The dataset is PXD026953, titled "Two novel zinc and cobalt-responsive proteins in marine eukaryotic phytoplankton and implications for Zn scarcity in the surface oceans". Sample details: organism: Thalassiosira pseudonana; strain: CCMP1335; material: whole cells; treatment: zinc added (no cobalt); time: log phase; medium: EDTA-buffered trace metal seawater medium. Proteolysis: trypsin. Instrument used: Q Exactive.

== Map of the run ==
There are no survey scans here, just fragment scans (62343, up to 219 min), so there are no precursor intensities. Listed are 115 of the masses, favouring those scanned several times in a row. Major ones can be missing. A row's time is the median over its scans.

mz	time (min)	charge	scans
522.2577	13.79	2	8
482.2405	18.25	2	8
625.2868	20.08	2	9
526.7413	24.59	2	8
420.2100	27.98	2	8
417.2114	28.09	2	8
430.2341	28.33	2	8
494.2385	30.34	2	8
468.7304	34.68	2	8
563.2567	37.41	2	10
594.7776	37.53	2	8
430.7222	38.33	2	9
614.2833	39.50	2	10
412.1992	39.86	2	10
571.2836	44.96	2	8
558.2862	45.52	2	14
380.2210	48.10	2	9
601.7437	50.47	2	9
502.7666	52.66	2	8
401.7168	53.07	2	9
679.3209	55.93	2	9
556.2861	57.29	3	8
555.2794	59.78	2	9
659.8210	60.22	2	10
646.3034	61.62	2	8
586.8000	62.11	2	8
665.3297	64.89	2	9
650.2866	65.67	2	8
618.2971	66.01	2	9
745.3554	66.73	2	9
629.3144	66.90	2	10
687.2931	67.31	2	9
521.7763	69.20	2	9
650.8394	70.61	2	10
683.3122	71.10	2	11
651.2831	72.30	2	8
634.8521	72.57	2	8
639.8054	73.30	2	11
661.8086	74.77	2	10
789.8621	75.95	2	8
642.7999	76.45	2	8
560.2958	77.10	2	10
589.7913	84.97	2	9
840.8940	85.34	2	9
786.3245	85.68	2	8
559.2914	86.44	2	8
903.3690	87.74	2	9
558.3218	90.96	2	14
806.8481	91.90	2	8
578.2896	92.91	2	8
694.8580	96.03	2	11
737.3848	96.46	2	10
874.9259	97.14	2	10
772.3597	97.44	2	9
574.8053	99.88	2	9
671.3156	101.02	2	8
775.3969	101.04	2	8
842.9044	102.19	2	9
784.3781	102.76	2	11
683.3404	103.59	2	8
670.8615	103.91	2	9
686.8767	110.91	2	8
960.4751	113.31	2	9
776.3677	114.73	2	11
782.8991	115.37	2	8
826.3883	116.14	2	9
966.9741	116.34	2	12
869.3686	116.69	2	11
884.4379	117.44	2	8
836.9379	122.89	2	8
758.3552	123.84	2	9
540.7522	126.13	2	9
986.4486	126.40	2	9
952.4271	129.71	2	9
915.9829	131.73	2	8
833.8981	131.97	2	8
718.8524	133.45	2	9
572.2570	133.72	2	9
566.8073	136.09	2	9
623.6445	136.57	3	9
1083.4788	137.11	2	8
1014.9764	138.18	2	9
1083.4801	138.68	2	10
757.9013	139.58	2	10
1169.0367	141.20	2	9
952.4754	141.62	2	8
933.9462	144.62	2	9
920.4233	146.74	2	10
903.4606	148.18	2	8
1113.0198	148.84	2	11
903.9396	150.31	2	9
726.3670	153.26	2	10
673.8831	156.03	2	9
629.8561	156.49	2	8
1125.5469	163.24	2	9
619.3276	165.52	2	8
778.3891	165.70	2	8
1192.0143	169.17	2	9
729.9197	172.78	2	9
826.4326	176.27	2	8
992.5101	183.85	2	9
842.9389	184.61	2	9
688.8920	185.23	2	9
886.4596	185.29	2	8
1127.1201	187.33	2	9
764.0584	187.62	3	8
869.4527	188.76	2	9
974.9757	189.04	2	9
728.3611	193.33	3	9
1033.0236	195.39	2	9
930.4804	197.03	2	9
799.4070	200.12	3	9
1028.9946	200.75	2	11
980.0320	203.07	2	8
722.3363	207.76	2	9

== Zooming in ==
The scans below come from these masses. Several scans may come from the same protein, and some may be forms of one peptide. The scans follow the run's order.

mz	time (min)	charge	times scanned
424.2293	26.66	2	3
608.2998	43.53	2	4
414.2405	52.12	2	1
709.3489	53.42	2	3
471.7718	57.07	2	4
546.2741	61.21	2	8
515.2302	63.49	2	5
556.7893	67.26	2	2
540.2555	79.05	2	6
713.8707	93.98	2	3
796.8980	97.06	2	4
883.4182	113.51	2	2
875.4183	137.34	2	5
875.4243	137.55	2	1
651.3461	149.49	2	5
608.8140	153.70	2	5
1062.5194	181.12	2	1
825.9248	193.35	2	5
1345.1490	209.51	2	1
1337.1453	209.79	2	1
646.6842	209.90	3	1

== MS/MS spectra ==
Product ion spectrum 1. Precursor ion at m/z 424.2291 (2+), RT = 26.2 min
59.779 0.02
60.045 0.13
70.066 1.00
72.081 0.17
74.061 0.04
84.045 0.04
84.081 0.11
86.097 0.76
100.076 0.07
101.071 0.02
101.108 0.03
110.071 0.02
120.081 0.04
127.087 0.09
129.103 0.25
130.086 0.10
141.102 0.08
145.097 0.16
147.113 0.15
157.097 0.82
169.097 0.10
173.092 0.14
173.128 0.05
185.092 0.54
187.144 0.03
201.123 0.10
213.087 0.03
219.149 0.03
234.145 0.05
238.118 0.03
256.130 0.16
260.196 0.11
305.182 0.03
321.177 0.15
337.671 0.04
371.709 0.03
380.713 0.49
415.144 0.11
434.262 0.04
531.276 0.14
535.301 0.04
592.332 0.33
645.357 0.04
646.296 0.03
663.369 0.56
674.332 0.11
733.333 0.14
Sequence: SPAGTLSSK
How sure: very strong
Protein: Uncharacterized protein (THAPSDRAFT_25918, B8BQH4, Thalassiosira pseudonana)
Fragment annotation: 60.045 is a1; 70.066 is imm P; 74.061 is imm T; 84.081 is imm K-NH3; 86.097 is imm L/I; 101.108 is imm K; 129.103 is y1-H2O; 130.086 is y1-NH3; 141.102 is int PA-CO; 147.113 is y1; 157.097 is a2; 169.097 is int PA; 173.128 is int LS-CO; 185.092 is b2; 201.123 is int LS; 234.145 is y2; 238.118 is b3-H2O; 256.130 is b3; 321.177 is y3; 371.709 is y8-H2O²⁺; 380.713 is y8²⁺; 434.262 is y4; 592.332 is y6; 645.357 is y7-H2O; 663.369 is y7

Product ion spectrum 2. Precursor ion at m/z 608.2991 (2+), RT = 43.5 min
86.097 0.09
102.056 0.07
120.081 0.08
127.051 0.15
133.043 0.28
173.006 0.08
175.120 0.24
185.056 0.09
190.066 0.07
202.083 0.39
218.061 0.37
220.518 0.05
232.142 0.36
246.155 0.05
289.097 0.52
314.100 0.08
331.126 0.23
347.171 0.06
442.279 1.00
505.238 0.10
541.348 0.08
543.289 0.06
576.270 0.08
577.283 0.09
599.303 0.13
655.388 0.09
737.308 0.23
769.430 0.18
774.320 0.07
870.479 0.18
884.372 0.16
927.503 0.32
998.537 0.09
Sequence: C[Carbamidomethyl]GAGTNNVPVAR
How sure: very strong
Protein: phosphoglycerate dehydrogenase (THAPSDRAFT_25130, B8LCI4, Thalassiosira pseudonana)
Fragment annotation: 133.043 is a1; 175.120 is y1; 190.066 is a2; 218.061 is b2; 246.155 is y2; 289.097 is b3; 442.279 is y4; 541.348 is y5; 599.303 is prec-H2O²⁺; 655.388 is y6; 769.430 is y7; 774.320 is b8; 870.479 is y8; 927.503 is y9; 998.537 is y10

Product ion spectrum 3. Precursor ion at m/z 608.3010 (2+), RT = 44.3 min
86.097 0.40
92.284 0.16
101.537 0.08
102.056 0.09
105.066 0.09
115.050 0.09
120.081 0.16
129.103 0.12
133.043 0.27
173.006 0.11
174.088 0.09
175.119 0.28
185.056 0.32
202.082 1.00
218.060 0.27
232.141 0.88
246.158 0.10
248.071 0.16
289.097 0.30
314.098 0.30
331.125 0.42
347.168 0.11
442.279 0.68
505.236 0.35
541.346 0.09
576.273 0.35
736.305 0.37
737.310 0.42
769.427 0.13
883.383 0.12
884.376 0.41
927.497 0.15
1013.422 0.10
The same precursor as scan 2. Shared peaks include that scan's b2, b3, y1, y2, y4, y5, y7 and y9.
Sequence: C[Carbamidomethyl]GAGTNNVPVAR
How sure: very strong
Protein: phosphoglycerate dehydrogenase (THAPSDRAFT_25130, B8LCI4, Thalassiosira pseudonana)
Fragment annotation: 133.043 is a1; 175.119 is y1; 218.060 is b2; 246.158 is y2; 289.097 is b3; 442.279 is y4; 541.346 is y5; 769.427 is y7; 927.497 is y9
Probably co-isolated: SNEFC[Carbamidomethyl]AGTDGR (2+, m/z 607.25): 202.082 is b2; 232.141 is y2; 331.125 is b3; 347.168 is y3; 505.236 is y5; 576.273 is y6; 736.305 is y7

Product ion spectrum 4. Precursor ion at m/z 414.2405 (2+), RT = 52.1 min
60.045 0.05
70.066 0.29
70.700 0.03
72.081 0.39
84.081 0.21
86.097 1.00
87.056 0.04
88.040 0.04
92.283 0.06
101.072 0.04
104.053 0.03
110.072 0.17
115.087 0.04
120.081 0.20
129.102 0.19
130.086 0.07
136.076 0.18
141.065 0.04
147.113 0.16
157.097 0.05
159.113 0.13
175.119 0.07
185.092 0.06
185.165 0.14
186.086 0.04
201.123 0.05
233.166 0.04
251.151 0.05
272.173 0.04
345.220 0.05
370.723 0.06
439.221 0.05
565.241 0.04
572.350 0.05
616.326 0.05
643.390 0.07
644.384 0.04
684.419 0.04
Sequence: SPAQVLGR
How sure: very strong
Protein: Aldo-keto reductase (THAPSDRAFT_262567, B8C368, Thalassiosira pseudonana)
Fragment annotation: 60.045 is a1; 70.066 is imm P; 72.081 is imm V; 86.097 is imm L/I; 101.072 is imm Q; 157.097 is a2; 175.119 is y1; 185.092 is b2; 345.220 is y3; 370.723 is y7²⁺; 572.350 is y5; 643.390 is y6

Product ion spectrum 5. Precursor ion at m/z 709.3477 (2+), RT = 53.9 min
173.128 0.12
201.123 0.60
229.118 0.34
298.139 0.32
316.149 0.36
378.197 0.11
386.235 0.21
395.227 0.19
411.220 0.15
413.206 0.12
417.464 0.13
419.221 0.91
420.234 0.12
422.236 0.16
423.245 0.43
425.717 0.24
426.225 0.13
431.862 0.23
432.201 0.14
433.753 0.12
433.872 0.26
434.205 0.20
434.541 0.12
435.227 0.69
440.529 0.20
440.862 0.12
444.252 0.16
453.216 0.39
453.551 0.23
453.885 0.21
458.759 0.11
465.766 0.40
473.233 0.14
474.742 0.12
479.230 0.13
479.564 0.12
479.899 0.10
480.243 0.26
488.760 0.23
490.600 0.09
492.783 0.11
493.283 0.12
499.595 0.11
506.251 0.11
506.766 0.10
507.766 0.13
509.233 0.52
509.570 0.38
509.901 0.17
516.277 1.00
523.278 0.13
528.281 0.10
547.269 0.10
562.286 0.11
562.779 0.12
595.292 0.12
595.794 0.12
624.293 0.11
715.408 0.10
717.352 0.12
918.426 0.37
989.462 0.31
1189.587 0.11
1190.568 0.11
Sequence: DLSLASNTTHSSGK
How sure: strong
Protein: Uncharacterized protein (THAPSDRAFT_25918, B8BQH4, Thalassiosira pseudonana)
Fragment annotation: 201.123 is a2; 229.118 is b2; 298.139 is b3-H2O; 316.149 is b3; 378.197 is y4; 411.220 is b4-H2O; 595.292 is y12²⁺; 595.794 is y12²⁺ 13C; 717.352 is y7; 918.426 is y9; 989.462 is y10; 1189.587 is y12

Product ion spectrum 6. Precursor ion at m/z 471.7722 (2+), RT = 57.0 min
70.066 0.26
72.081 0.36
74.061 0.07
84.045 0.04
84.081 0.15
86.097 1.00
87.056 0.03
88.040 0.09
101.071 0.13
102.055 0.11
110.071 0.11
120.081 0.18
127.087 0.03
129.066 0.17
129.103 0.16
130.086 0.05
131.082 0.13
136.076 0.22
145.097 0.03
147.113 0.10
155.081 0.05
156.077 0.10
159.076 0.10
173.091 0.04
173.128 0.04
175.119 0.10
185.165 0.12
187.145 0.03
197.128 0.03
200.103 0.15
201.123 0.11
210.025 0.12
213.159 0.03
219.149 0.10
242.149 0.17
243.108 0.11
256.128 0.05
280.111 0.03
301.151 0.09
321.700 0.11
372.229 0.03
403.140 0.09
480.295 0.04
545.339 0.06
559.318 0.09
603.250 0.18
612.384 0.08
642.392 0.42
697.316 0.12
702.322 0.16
Sequence: GAATPGTVLR
How sure: very strong
Protein: Chalcone isomerase domain-containing protein (THAPSDRAFT_1254, B8BQE2, Thalassiosira pseudonana)
Fragment annotation: 70.066 is imm P; 72.081 is imm V; 74.061 is imm T; 86.097 is imm L/I; 101.071 is a2; 127.087 is int PG-CO; 129.066 is b2; 131.082 is int GT-CO; 145.097 is int AT-CO; 155.081 is int PG; 159.076 is int GT; 173.091 is int AT; 173.128 is int TV-CO; 175.119 is y1; 185.165 is int VL-CO; 200.103 is b3; 201.123 is int TV; 213.159 is int VL; 256.128 is int TPG; 301.151 is b4; 321.700 is y6²⁺; 372.229 is y7²⁺; 545.339 is y5; 642.392 is y6

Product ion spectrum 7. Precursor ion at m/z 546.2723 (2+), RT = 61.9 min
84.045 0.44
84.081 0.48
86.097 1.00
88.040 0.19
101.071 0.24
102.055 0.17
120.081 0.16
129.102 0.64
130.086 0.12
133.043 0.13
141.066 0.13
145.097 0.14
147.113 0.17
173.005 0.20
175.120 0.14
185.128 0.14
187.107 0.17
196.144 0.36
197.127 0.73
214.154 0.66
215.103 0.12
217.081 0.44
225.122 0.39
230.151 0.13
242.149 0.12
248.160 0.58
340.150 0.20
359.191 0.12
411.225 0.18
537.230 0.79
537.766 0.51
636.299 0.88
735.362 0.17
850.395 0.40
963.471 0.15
Sequence: QLDVVC[Carbamidomethyl]ETK
How sure: very strong
Protein: Band 7 domain-containing protein (THAPSDRAFT_40630, B8C1Y2, Thalassiosira pseudonana)
Fragment annotation: 84.045 is imm E-H2O; 84.081 is imm K-NH3; 86.097 is imm L/I; 88.040 is imm D; 101.071 is a1; 102.055 is imm E; 129.102 is y1-H2O; 130.086 is y1-NH3; 133.043 is imm C(cam); 147.113 is y1; 187.107 is int DV-CO; 214.154 is a2; 215.103 is int DV; 225.122 is b2-NH3; 230.151 is y2-H2O; 242.149 is b2; 248.160 is y2; 340.150 is b3-NH3; 359.191 is y3-H2O; 537.230 is y4; 537.766 is prec-NH3²⁺; 636.299 is y5; 735.362 is y6; 850.395 is y7; 963.471 is y8

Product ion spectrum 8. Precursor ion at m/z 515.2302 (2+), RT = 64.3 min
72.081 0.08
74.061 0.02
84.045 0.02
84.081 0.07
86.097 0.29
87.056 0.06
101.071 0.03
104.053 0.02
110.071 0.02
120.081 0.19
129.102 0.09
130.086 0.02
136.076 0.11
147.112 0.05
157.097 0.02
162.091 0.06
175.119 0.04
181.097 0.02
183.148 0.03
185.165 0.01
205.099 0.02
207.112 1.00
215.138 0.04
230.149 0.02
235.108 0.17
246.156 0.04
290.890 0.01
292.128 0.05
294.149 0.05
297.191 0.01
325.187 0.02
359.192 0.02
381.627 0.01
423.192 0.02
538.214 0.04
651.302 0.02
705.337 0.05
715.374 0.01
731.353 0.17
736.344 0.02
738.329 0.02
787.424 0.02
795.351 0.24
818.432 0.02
Sequence: SFGSLDEM[Oxidation]K
How sure: very strong
Protein: Superoxide dismutase (THAPSDRAFT_32874, B8BXP6, Thalassiosira pseudonana)
Fragment annotation: 84.045 is imm E-H2O; 84.081 is imm K-NH3; 86.097 is imm L/I; 104.053 is imm M; 120.081 is imm F; 129.102 is y1-H2O; 130.086 is y1-NH3; 147.112 is y1; 207.112 is a2; 230.149 is y2-CH4SO; 235.108 is b2; 292.128 is b3; 294.149 is y2; 359.192 is y3-CH4SO; 423.192 is y3; 538.214 is y4; 651.302 is y5; 731.353 is y7-CH4SO; 738.329 is y6; 795.351 is y7

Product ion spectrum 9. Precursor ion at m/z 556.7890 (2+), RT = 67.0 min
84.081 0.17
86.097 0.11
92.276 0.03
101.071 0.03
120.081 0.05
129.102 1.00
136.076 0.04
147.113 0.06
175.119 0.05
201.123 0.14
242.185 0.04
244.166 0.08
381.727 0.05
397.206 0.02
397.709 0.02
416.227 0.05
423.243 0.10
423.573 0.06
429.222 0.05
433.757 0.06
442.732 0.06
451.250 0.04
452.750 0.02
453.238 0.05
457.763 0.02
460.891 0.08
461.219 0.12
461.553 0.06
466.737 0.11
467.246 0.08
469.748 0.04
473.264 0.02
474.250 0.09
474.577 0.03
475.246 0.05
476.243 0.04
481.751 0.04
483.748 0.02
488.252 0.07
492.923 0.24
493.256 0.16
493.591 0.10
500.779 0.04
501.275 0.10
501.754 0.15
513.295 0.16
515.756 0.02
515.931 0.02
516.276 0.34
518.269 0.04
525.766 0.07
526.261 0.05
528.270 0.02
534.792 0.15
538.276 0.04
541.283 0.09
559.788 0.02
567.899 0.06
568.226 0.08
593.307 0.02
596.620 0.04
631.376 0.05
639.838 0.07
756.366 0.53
Sequence: no peptide assigned

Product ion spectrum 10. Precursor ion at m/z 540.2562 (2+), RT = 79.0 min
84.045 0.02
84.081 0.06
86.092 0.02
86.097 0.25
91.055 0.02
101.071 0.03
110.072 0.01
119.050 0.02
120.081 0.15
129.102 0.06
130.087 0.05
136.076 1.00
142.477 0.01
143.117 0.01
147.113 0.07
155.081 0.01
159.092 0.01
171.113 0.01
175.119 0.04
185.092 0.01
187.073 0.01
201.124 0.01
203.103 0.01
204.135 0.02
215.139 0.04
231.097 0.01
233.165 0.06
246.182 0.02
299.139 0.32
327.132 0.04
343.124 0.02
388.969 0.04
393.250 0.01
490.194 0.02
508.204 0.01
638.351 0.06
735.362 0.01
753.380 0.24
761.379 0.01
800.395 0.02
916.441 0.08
Sequence: YYDGSTFVK
How sure: very strong
Protein: N-acetyl-gamma-glutamyl-phosphate reductase, urea cycle (AGPR, B8BUF7, Thalassiosira pseudonana)
Fragment annotation: 84.081 is imm K-NH3; 120.081 is imm F; 129.102 is y1-H2O; 130.087 is y1-NH3; 136.076 is imm Y; 147.113 is y1; 246.182 is y2; 299.139 is a2; 327.132 is b2; 393.250 is y3; 638.351 is y6; 735.362 is y7-H2O; 753.380 is y7; 916.441 is y8

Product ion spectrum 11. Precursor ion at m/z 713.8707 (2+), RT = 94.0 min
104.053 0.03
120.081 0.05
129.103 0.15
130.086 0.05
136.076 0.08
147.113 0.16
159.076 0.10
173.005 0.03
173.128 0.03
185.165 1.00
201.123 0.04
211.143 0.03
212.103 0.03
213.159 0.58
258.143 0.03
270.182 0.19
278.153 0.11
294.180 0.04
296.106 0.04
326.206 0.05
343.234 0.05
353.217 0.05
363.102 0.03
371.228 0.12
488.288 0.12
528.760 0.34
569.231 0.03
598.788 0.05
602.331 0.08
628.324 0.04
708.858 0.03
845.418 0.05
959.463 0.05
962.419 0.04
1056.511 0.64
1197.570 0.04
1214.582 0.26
Sequence: LVGTPNQDNPLMK
How sure: very strong
Protein: Superoxide dismutase (THAPSDRAFT_32874, B8BXP6, Thalassiosira pseudonana)
Fragment annotation: 104.053 is imm M; 129.103 is y1-H2O; 130.086 is y1-NH3; 147.113 is y1; 159.076 is int GT; 185.165 is a2; 211.143 is int PL; 212.103 is int PN; 213.159 is b2; 258.143 is int VGT; 270.182 is b3; 278.153 is y2; 343.234 is a4; 353.217 is b4-H2O; 371.228 is b4; 488.288 is y4; 528.760 is y9²⁺; 569.231 is int PNQDN; 598.788 is y11-H2O²⁺; 602.331 is y5; 845.418 is y7; 959.463 is y8; 1056.511 is y9; 1214.582 is y11

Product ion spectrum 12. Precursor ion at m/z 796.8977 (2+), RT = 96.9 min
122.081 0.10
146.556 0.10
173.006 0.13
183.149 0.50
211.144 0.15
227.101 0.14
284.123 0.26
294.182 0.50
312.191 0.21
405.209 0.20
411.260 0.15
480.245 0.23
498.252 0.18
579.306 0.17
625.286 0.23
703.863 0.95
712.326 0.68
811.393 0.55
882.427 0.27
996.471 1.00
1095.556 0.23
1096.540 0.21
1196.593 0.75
Sequence: DAPLTVNAVSGYSGGGK
How sure: very strong
Protein: N-acetyl-gamma-glutamyl-phosphate reductase, urea cycle (AGPR, B8BUF7, Thalassiosira pseudonana)
Fragment annotation: 183.149 is int PL-CO; 211.144 is int PL; 284.123 is b3; 294.182 is int PLT-H2O; 312.191 is int PLT; 405.209 is y5; 411.260 is int PLTV; 480.245 is b5-H2O; 498.252 is b5; 579.306 is b6-H2O; 625.286 is y7; 703.863 is y15²⁺; 712.326 is y8; 811.393 is y9; 882.427 is y10; 996.471 is y11; 1095.556 is y12; 1196.593 is y13

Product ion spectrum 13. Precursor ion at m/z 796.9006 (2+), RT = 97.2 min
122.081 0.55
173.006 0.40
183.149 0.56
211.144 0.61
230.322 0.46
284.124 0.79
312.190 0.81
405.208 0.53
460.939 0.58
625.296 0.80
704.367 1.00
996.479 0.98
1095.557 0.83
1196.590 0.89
The same precursor as scan 12 and at about the same time. The peaks in common include scan 12's b3, y5, y7, y11, y12 and y13.
Sequence: DAPLTVNAVSGYSGGGK
How sure: strong
Protein: N-acetyl-gamma-glutamyl-phosphate reductase, urea cycle (AGPR, B8BUF7, Thalassiosira pseudonana)
Fragment annotation: 183.149 is int PL-CO; 211.144 is int PL; 284.124 is b3; 312.190 is int PLT; 405.208 is y5; 625.296 is y7; 996.479 is y11; 1095.557 is y12; 1196.590 is y13

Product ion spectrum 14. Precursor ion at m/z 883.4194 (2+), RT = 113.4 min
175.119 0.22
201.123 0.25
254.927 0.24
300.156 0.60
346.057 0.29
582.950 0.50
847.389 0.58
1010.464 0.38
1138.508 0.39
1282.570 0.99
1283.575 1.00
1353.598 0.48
Sequence: ADLLAGSGAYGGLSDQDR
How sure: strong
Protein: NADH dehydrogenase [ubiquinone] flavoprotein 1, mitochondrial (THAPSDRAFT_29850, B8CBG7, Thalassiosira pseudonana)
Fragment annotation: 175.119 is y1; 201.123 is int LS; 300.156 is b3; 847.389 is y8; 1010.464 is y9; 1138.508 is y11; 1282.570 is y13; 1283.575 is y13 13C; 1353.598 is y14

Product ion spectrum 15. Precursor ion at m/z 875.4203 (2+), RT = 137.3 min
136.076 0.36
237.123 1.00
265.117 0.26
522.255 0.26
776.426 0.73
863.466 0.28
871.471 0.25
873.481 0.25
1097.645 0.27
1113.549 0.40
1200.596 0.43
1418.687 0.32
Sequence: TYGDISSYSPGSFQIK
How sure: strong
Protein: phosphoglycerate dehydrogenase (THAPSDRAFT_25130, B8LCI4, Thalassiosira pseudonana)
Fragment annotation: 136.076 is imm Y; 237.123 is a2; 265.117 is b2; 776.426 is y7; 863.466 is y8; 1113.549 is y10; 1200.596 is y11

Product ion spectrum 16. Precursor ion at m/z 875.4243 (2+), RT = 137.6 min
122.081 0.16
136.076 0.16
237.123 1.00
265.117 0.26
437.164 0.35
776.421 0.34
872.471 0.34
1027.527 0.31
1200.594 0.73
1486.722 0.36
Same precursor as scan 15 and at about the same time. The peaks in common include scan 15's b2, y7 and y11.
Sequence: TYGDISSYSPGSFQIK
How sure: strong
Protein: phosphoglycerate dehydrogenase (THAPSDRAFT_25130, B8LCI4, Thalassiosira pseudonana)
Fragment annotation: 136.076 is imm Y; 237.123 is a2; 265.117 is b2; 437.164 is b4; 776.421 is y7; 1200.594 is y11

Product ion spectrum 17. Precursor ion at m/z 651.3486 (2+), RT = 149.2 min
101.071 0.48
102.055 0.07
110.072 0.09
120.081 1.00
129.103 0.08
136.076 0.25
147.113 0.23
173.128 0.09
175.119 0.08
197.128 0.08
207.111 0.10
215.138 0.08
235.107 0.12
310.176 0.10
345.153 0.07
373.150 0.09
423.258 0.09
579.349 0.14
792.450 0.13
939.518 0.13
Sequence: FSQFNVGVLYK
How sure: very strong
Protein: Uncharacterized protein (THAPSDRAFT_25918, B8BQH4, Thalassiosira pseudonana)
Fragment annotation: 101.071 is imm Q; 120.081 is imm F; 129.103 is y1-H2O; 136.076 is imm Y; 147.113 is y1; 207.111 is a2; 235.107 is b2; 310.176 is y2; 345.153 is b3-H2O; 423.258 is y3; 579.349 is y5; 792.450 is y7; 939.518 is y8

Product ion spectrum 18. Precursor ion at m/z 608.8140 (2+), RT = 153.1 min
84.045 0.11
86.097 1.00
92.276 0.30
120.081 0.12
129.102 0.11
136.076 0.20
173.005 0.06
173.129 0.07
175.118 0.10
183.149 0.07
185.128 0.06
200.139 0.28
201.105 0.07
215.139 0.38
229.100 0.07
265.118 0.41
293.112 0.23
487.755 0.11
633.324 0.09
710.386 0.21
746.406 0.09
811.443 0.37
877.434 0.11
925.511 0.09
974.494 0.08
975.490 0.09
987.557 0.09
Sequence: EIPMLEEISR
How sure: very strong
Protein: NADH dehydrogenase [ubiquinone] flavoprotein 1, mitochondrial (THAPSDRAFT_29850, B8CBG7, Thalassiosira pseudonana)
Fragment annotation: 84.045 is imm E-H2O; 86.097 is imm L/I; 175.118 is y1; 215.139 is a2; 487.755 is y8²⁺; 633.324 is y5; 746.406 is y6; 877.434 is y7; 974.494 is y8; 975.490 is y8 13C

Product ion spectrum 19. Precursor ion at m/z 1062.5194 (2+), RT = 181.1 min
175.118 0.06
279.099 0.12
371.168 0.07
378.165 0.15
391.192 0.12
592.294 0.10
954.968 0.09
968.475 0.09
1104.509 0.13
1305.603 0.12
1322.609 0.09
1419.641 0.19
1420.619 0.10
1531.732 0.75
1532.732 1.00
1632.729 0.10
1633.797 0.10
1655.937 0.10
Sequence: YDVLTPLAKC[Carbamidomethyl]LTQ[Deamidated]ESGDGR
How sure: moderate
Protein: Uncharacterized protein (PHATRDRAFT_46098, B7G022, Phaeodactylum tricornutum), if the peptide is right
Fragment annotation: 175.118 is y1; 279.099 is b2; 378.165 is b3; 592.294 is b5; 1322.609 is y12; 1532.732 is y14; 1633.797 is b14

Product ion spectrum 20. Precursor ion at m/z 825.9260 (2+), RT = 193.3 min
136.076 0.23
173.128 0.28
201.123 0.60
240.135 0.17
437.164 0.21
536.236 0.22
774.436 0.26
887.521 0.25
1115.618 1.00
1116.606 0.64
Sequence: VTGYDPMLSIENALK
How sure: strong
Protein: phosphoglycerate dehydrogenase (THAPSDRAFT_25130, B8LCI4, Thalassiosira pseudonana)
Fragment annotation: 136.076 is imm Y; 173.128 is a2; 201.123 is b2; 240.135 is b3-H2O; 437.164 is int TGYD; 536.236 is b5; 774.436 is y7; 887.521 is y8; 1115.618 is y10

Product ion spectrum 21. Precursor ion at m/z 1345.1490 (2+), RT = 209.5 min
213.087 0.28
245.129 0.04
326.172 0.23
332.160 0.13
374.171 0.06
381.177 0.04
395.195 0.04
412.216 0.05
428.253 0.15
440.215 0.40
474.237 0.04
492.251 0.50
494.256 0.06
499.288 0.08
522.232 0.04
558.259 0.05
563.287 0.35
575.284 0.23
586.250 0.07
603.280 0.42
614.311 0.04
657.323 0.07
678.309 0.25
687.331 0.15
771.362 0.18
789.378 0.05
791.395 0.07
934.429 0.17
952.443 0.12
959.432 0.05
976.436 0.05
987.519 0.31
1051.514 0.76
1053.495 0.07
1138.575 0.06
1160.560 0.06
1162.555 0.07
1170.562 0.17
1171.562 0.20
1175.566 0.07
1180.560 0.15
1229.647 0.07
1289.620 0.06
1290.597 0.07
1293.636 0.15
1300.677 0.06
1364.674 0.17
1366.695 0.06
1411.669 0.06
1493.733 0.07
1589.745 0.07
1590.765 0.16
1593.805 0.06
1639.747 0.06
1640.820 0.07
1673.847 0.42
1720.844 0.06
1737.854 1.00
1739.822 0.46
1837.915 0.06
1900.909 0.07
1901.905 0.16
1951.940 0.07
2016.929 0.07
Sequence: YSVPDLNYPFEALEPYIDAPTM[Oxidation]K
How sure: very strong
Protein: Superoxide dismutase (THAPSDRAFT_32874, B8BXP6, Thalassiosira pseudonana)
Fragment annotation: 213.087 is int PD; 245.129 is int PF; 326.172 is int PDL; 332.160 is b3-H2O; 374.171 is int PFE; 395.195 is y3; 428.253 is y4-CH4SO; 440.215 is int PDLN; 474.237 is y4-H2O; 492.251 is y4; 499.288 is y5-CH4SO; 522.232 is int NYPF; 563.287 is y5; 603.280 is int PDLNY; 657.323 is b6-H2O; 678.309 is y6; 687.331 is int PFEALE; 771.362 is b7-H2O; 789.378 is b7; 791.395 is y7; 934.429 is b8-H2O; 952.443 is b8; 987.519 is y9-CH4SO; 1051.514 is y9; 1162.555 is y10-H2O; 1170.562 is y20²⁺; 1180.560 is y10; 1229.647 is y11-CH4SO; 1293.636 is y11; 1300.677 is y12-CH4SO; 1364.674 is y12; 1493.733 is y13; 1640.820 is y14; 1673.847 is y15-CH4SO; 1720.844 is y15-NH3; 1737.854 is y15; 1900.909 is y16; 1901.905 is y16 13C

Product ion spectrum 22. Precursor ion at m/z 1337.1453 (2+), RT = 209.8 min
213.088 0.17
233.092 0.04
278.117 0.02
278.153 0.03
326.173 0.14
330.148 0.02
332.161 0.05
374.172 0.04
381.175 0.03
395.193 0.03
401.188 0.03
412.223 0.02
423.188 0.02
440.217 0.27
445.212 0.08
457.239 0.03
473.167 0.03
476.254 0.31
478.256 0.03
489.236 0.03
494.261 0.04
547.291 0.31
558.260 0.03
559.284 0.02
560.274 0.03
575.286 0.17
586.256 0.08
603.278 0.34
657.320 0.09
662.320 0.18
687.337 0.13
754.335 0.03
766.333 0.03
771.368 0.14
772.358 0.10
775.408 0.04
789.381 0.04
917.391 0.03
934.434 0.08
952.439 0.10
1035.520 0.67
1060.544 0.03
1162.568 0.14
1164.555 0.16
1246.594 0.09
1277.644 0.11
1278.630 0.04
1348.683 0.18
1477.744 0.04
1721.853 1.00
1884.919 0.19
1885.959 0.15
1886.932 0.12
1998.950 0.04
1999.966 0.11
Compared with scan 21, this peptide measures about 16.01 Da lighter. Shared peaks include that scan's b7 and b8. Moved by the same mass: that scan's y4 to 476.254, y5 to 547.291, y9 to 1035.520, y10 to 1164.555, y11 to 1277.644.
Sequence: YSVPDLNYPFEALEPYIDAPTMK
How sure: very strong
Protein: Superoxide dismutase (THAPSDRAFT_32874, B8BXP6, Thalassiosira pseudonana)
Fragment annotation: 213.088 is int PD; 233.092 is b2-H2O; 278.153 is y2; 326.173 is int PDL; 330.148 is int PTM; 332.161 is b3-H2O; 374.172 is int PFE; 401.188 is int APTM; 440.217 is int PDLN; 445.212 is int PFEA; 476.254 is y4; 489.236 is int PYID; 547.291 is y5; 560.274 is int PYIDA; 603.278 is int PDLNY; 657.320 is b6-H2O; 662.320 is y6; 687.337 is int PFEALE; 771.368 is b7-H2O; 772.358 is b7-NH3; 775.408 is y7; 789.381 is b7; 934.434 is b8-H2O; 952.439 is b8; 1035.520 is y9; 1162.568 is y20²⁺; 1164.555 is y10; 1246.594 is y22-H2O²⁺; 1277.644 is y11; 1348.683 is y12; 1477.744 is y13; 1721.853 is y15; 1884.919 is y16; 1998.950 is y17

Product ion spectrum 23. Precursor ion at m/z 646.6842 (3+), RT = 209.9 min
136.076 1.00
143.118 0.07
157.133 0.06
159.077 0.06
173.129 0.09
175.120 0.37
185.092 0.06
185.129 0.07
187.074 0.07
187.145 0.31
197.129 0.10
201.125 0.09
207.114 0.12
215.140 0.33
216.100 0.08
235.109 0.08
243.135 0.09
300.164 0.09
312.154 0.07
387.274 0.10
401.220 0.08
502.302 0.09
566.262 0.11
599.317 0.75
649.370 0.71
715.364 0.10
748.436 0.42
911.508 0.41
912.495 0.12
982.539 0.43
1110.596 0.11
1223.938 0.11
Sequence: LTSPTSQIQAYVFDVIR
How sure: very strong
Protein: Band 7 domain-containing protein (THAPSDRAFT_40630, B8C1Y2, Thalassiosira pseudonana)
Fragment annotation: 136.076 is imm Y; 175.120 is y1; 185.092 is int SP; 187.145 is a2; 197.129 is b2-H2O; 207.114 is int AY-CO; 215.140 is b2; 216.100 is int SQ; 235.109 is int AY; 387.274 is y3; 502.302 is y4; 649.370 is y5; 715.364 is b7; 748.436 is y6; 911.508 is y7; 982.539 is y8; 1110.596 is y9

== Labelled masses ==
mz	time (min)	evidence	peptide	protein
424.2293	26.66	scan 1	SPAGTLSSK	Uncharacterized protein (B8BQH4)
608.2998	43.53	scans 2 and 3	C[Carbamidomethyl]GAGTNNVPVAR	phosphoglycerate dehydrogenase (B8LCI4)
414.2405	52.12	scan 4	SPAQVLGR	Aldo-keto reductase (B8C368)
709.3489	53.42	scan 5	DLSLASNTTHSSGK	Uncharacterized protein (B8BQH4)
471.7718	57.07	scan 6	GAATPGTVLR	Chalcone isomerase domain-containing protein (B8BQE2)
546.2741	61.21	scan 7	QLDVVC[Carbamidomethyl]ETK	Band 7 domain-containing protein (B8C1Y2)
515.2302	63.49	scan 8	SFGSLDEM[Oxidation]K	Superoxide dismutase (B8BXP6)
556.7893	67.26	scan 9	not assigned	-
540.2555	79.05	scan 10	YYDGSTFVK	AGPR
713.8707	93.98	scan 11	LVGTPNQDNPLMK	Superoxide dismutase (B8BXP6)
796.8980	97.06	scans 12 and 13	DAPLTVNAVSGYSGGGK	AGPR
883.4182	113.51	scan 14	ADLLAGSGAYGGLSDQDR	NADH dehydrogenase [ubiquinone] flavoprotein 1, mitochondrial (B8CBG7)
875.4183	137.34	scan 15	TYGDISSYSPGSFQIK	phosphoglycerate dehydrogenase (B8LCI4)
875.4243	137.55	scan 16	TYGDISSYSPGSFQIK	phosphoglycerate dehydrogenase (B8LCI4)
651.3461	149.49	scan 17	FSQFNVGVLYK	Uncharacterized protein (B8BQH4)
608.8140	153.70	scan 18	EIPMLEEISR	NADH dehydrogenase [ubiquinone] flavoprotein 1, mitochondrial (B8CBG7)
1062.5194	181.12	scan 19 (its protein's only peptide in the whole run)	YDVLTPLAKC[Carbamidomethyl]LTQ[Deamidated]ESGDGR (uncertain)	Uncharacterized protein (B7G022), if the peptide is right (rests on one peptide)
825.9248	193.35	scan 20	VTGYDPMLSIENALK	phosphoglycerate dehydrogenase (B8LCI4)
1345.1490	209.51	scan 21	YSVPDLNYPFEALEPYIDAPTM[Oxidation]K	Superoxide dismutase (B8BXP6)
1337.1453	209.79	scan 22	YSVPDLNYPFEALEPYIDAPTMK	Superoxide dismutase (B8BXP6)
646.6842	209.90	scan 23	LTSPTSQIQAYVFDVIR	Band 7 domain-containing protein (B8C1Y2)

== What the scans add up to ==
- Scans 1, 5 and 17: 3 peptides of Uncharacterized protein (THAPSDRAFT_25918, B8BQH4, Thalassiosira pseudonana). These scans cover residues 44-52, 175-185 and 189-202 of its 268 residues.
- Scans 2, 3, 15, 16 and 20: 3 peptides of phosphoglycerate dehydrogenase (THAPSDRAFT_25130, B8LCI4, Thalassiosira pseudonana). These scans cover residues 43-58, 112-123 and 217-231 of its 468 residues.
- Scans 7 and 23: 2 peptides of Band 7 domain-containing protein (THAPSDRAFT_40630, B8C1Y2, Thalassiosira pseudonana). These scans cover residues 61-69 and 98-114 of its 293 residues.
- Scans 8, 11, 21 and 22: 3 peptides of Superoxide dismutase (THAPSDRAFT_32874, B8BXP6, Thalassiosira pseudonana). These scans cover residues 29-51, 130-138 and 169-181 of its 243 residues.
- Scans 10, 12 and 13: 2 peptides of N-acetyl-gamma-glutamyl-phosphate reductase, urea cycle (AGPR, B8BUF7, Thalassiosira pseudonana). These scans cover residues 176-192 and 271-279 of its 357 residues.
- Scans 14 and 18: 2 peptides of NADH dehydrogenase [ubiquinone] flavoprotein 1, mitochondrial (THAPSDRAFT_29850, B8CBG7, Thalassiosira pseudonana). These scans cover residues 32-49 and 417-426 of its 499 residues.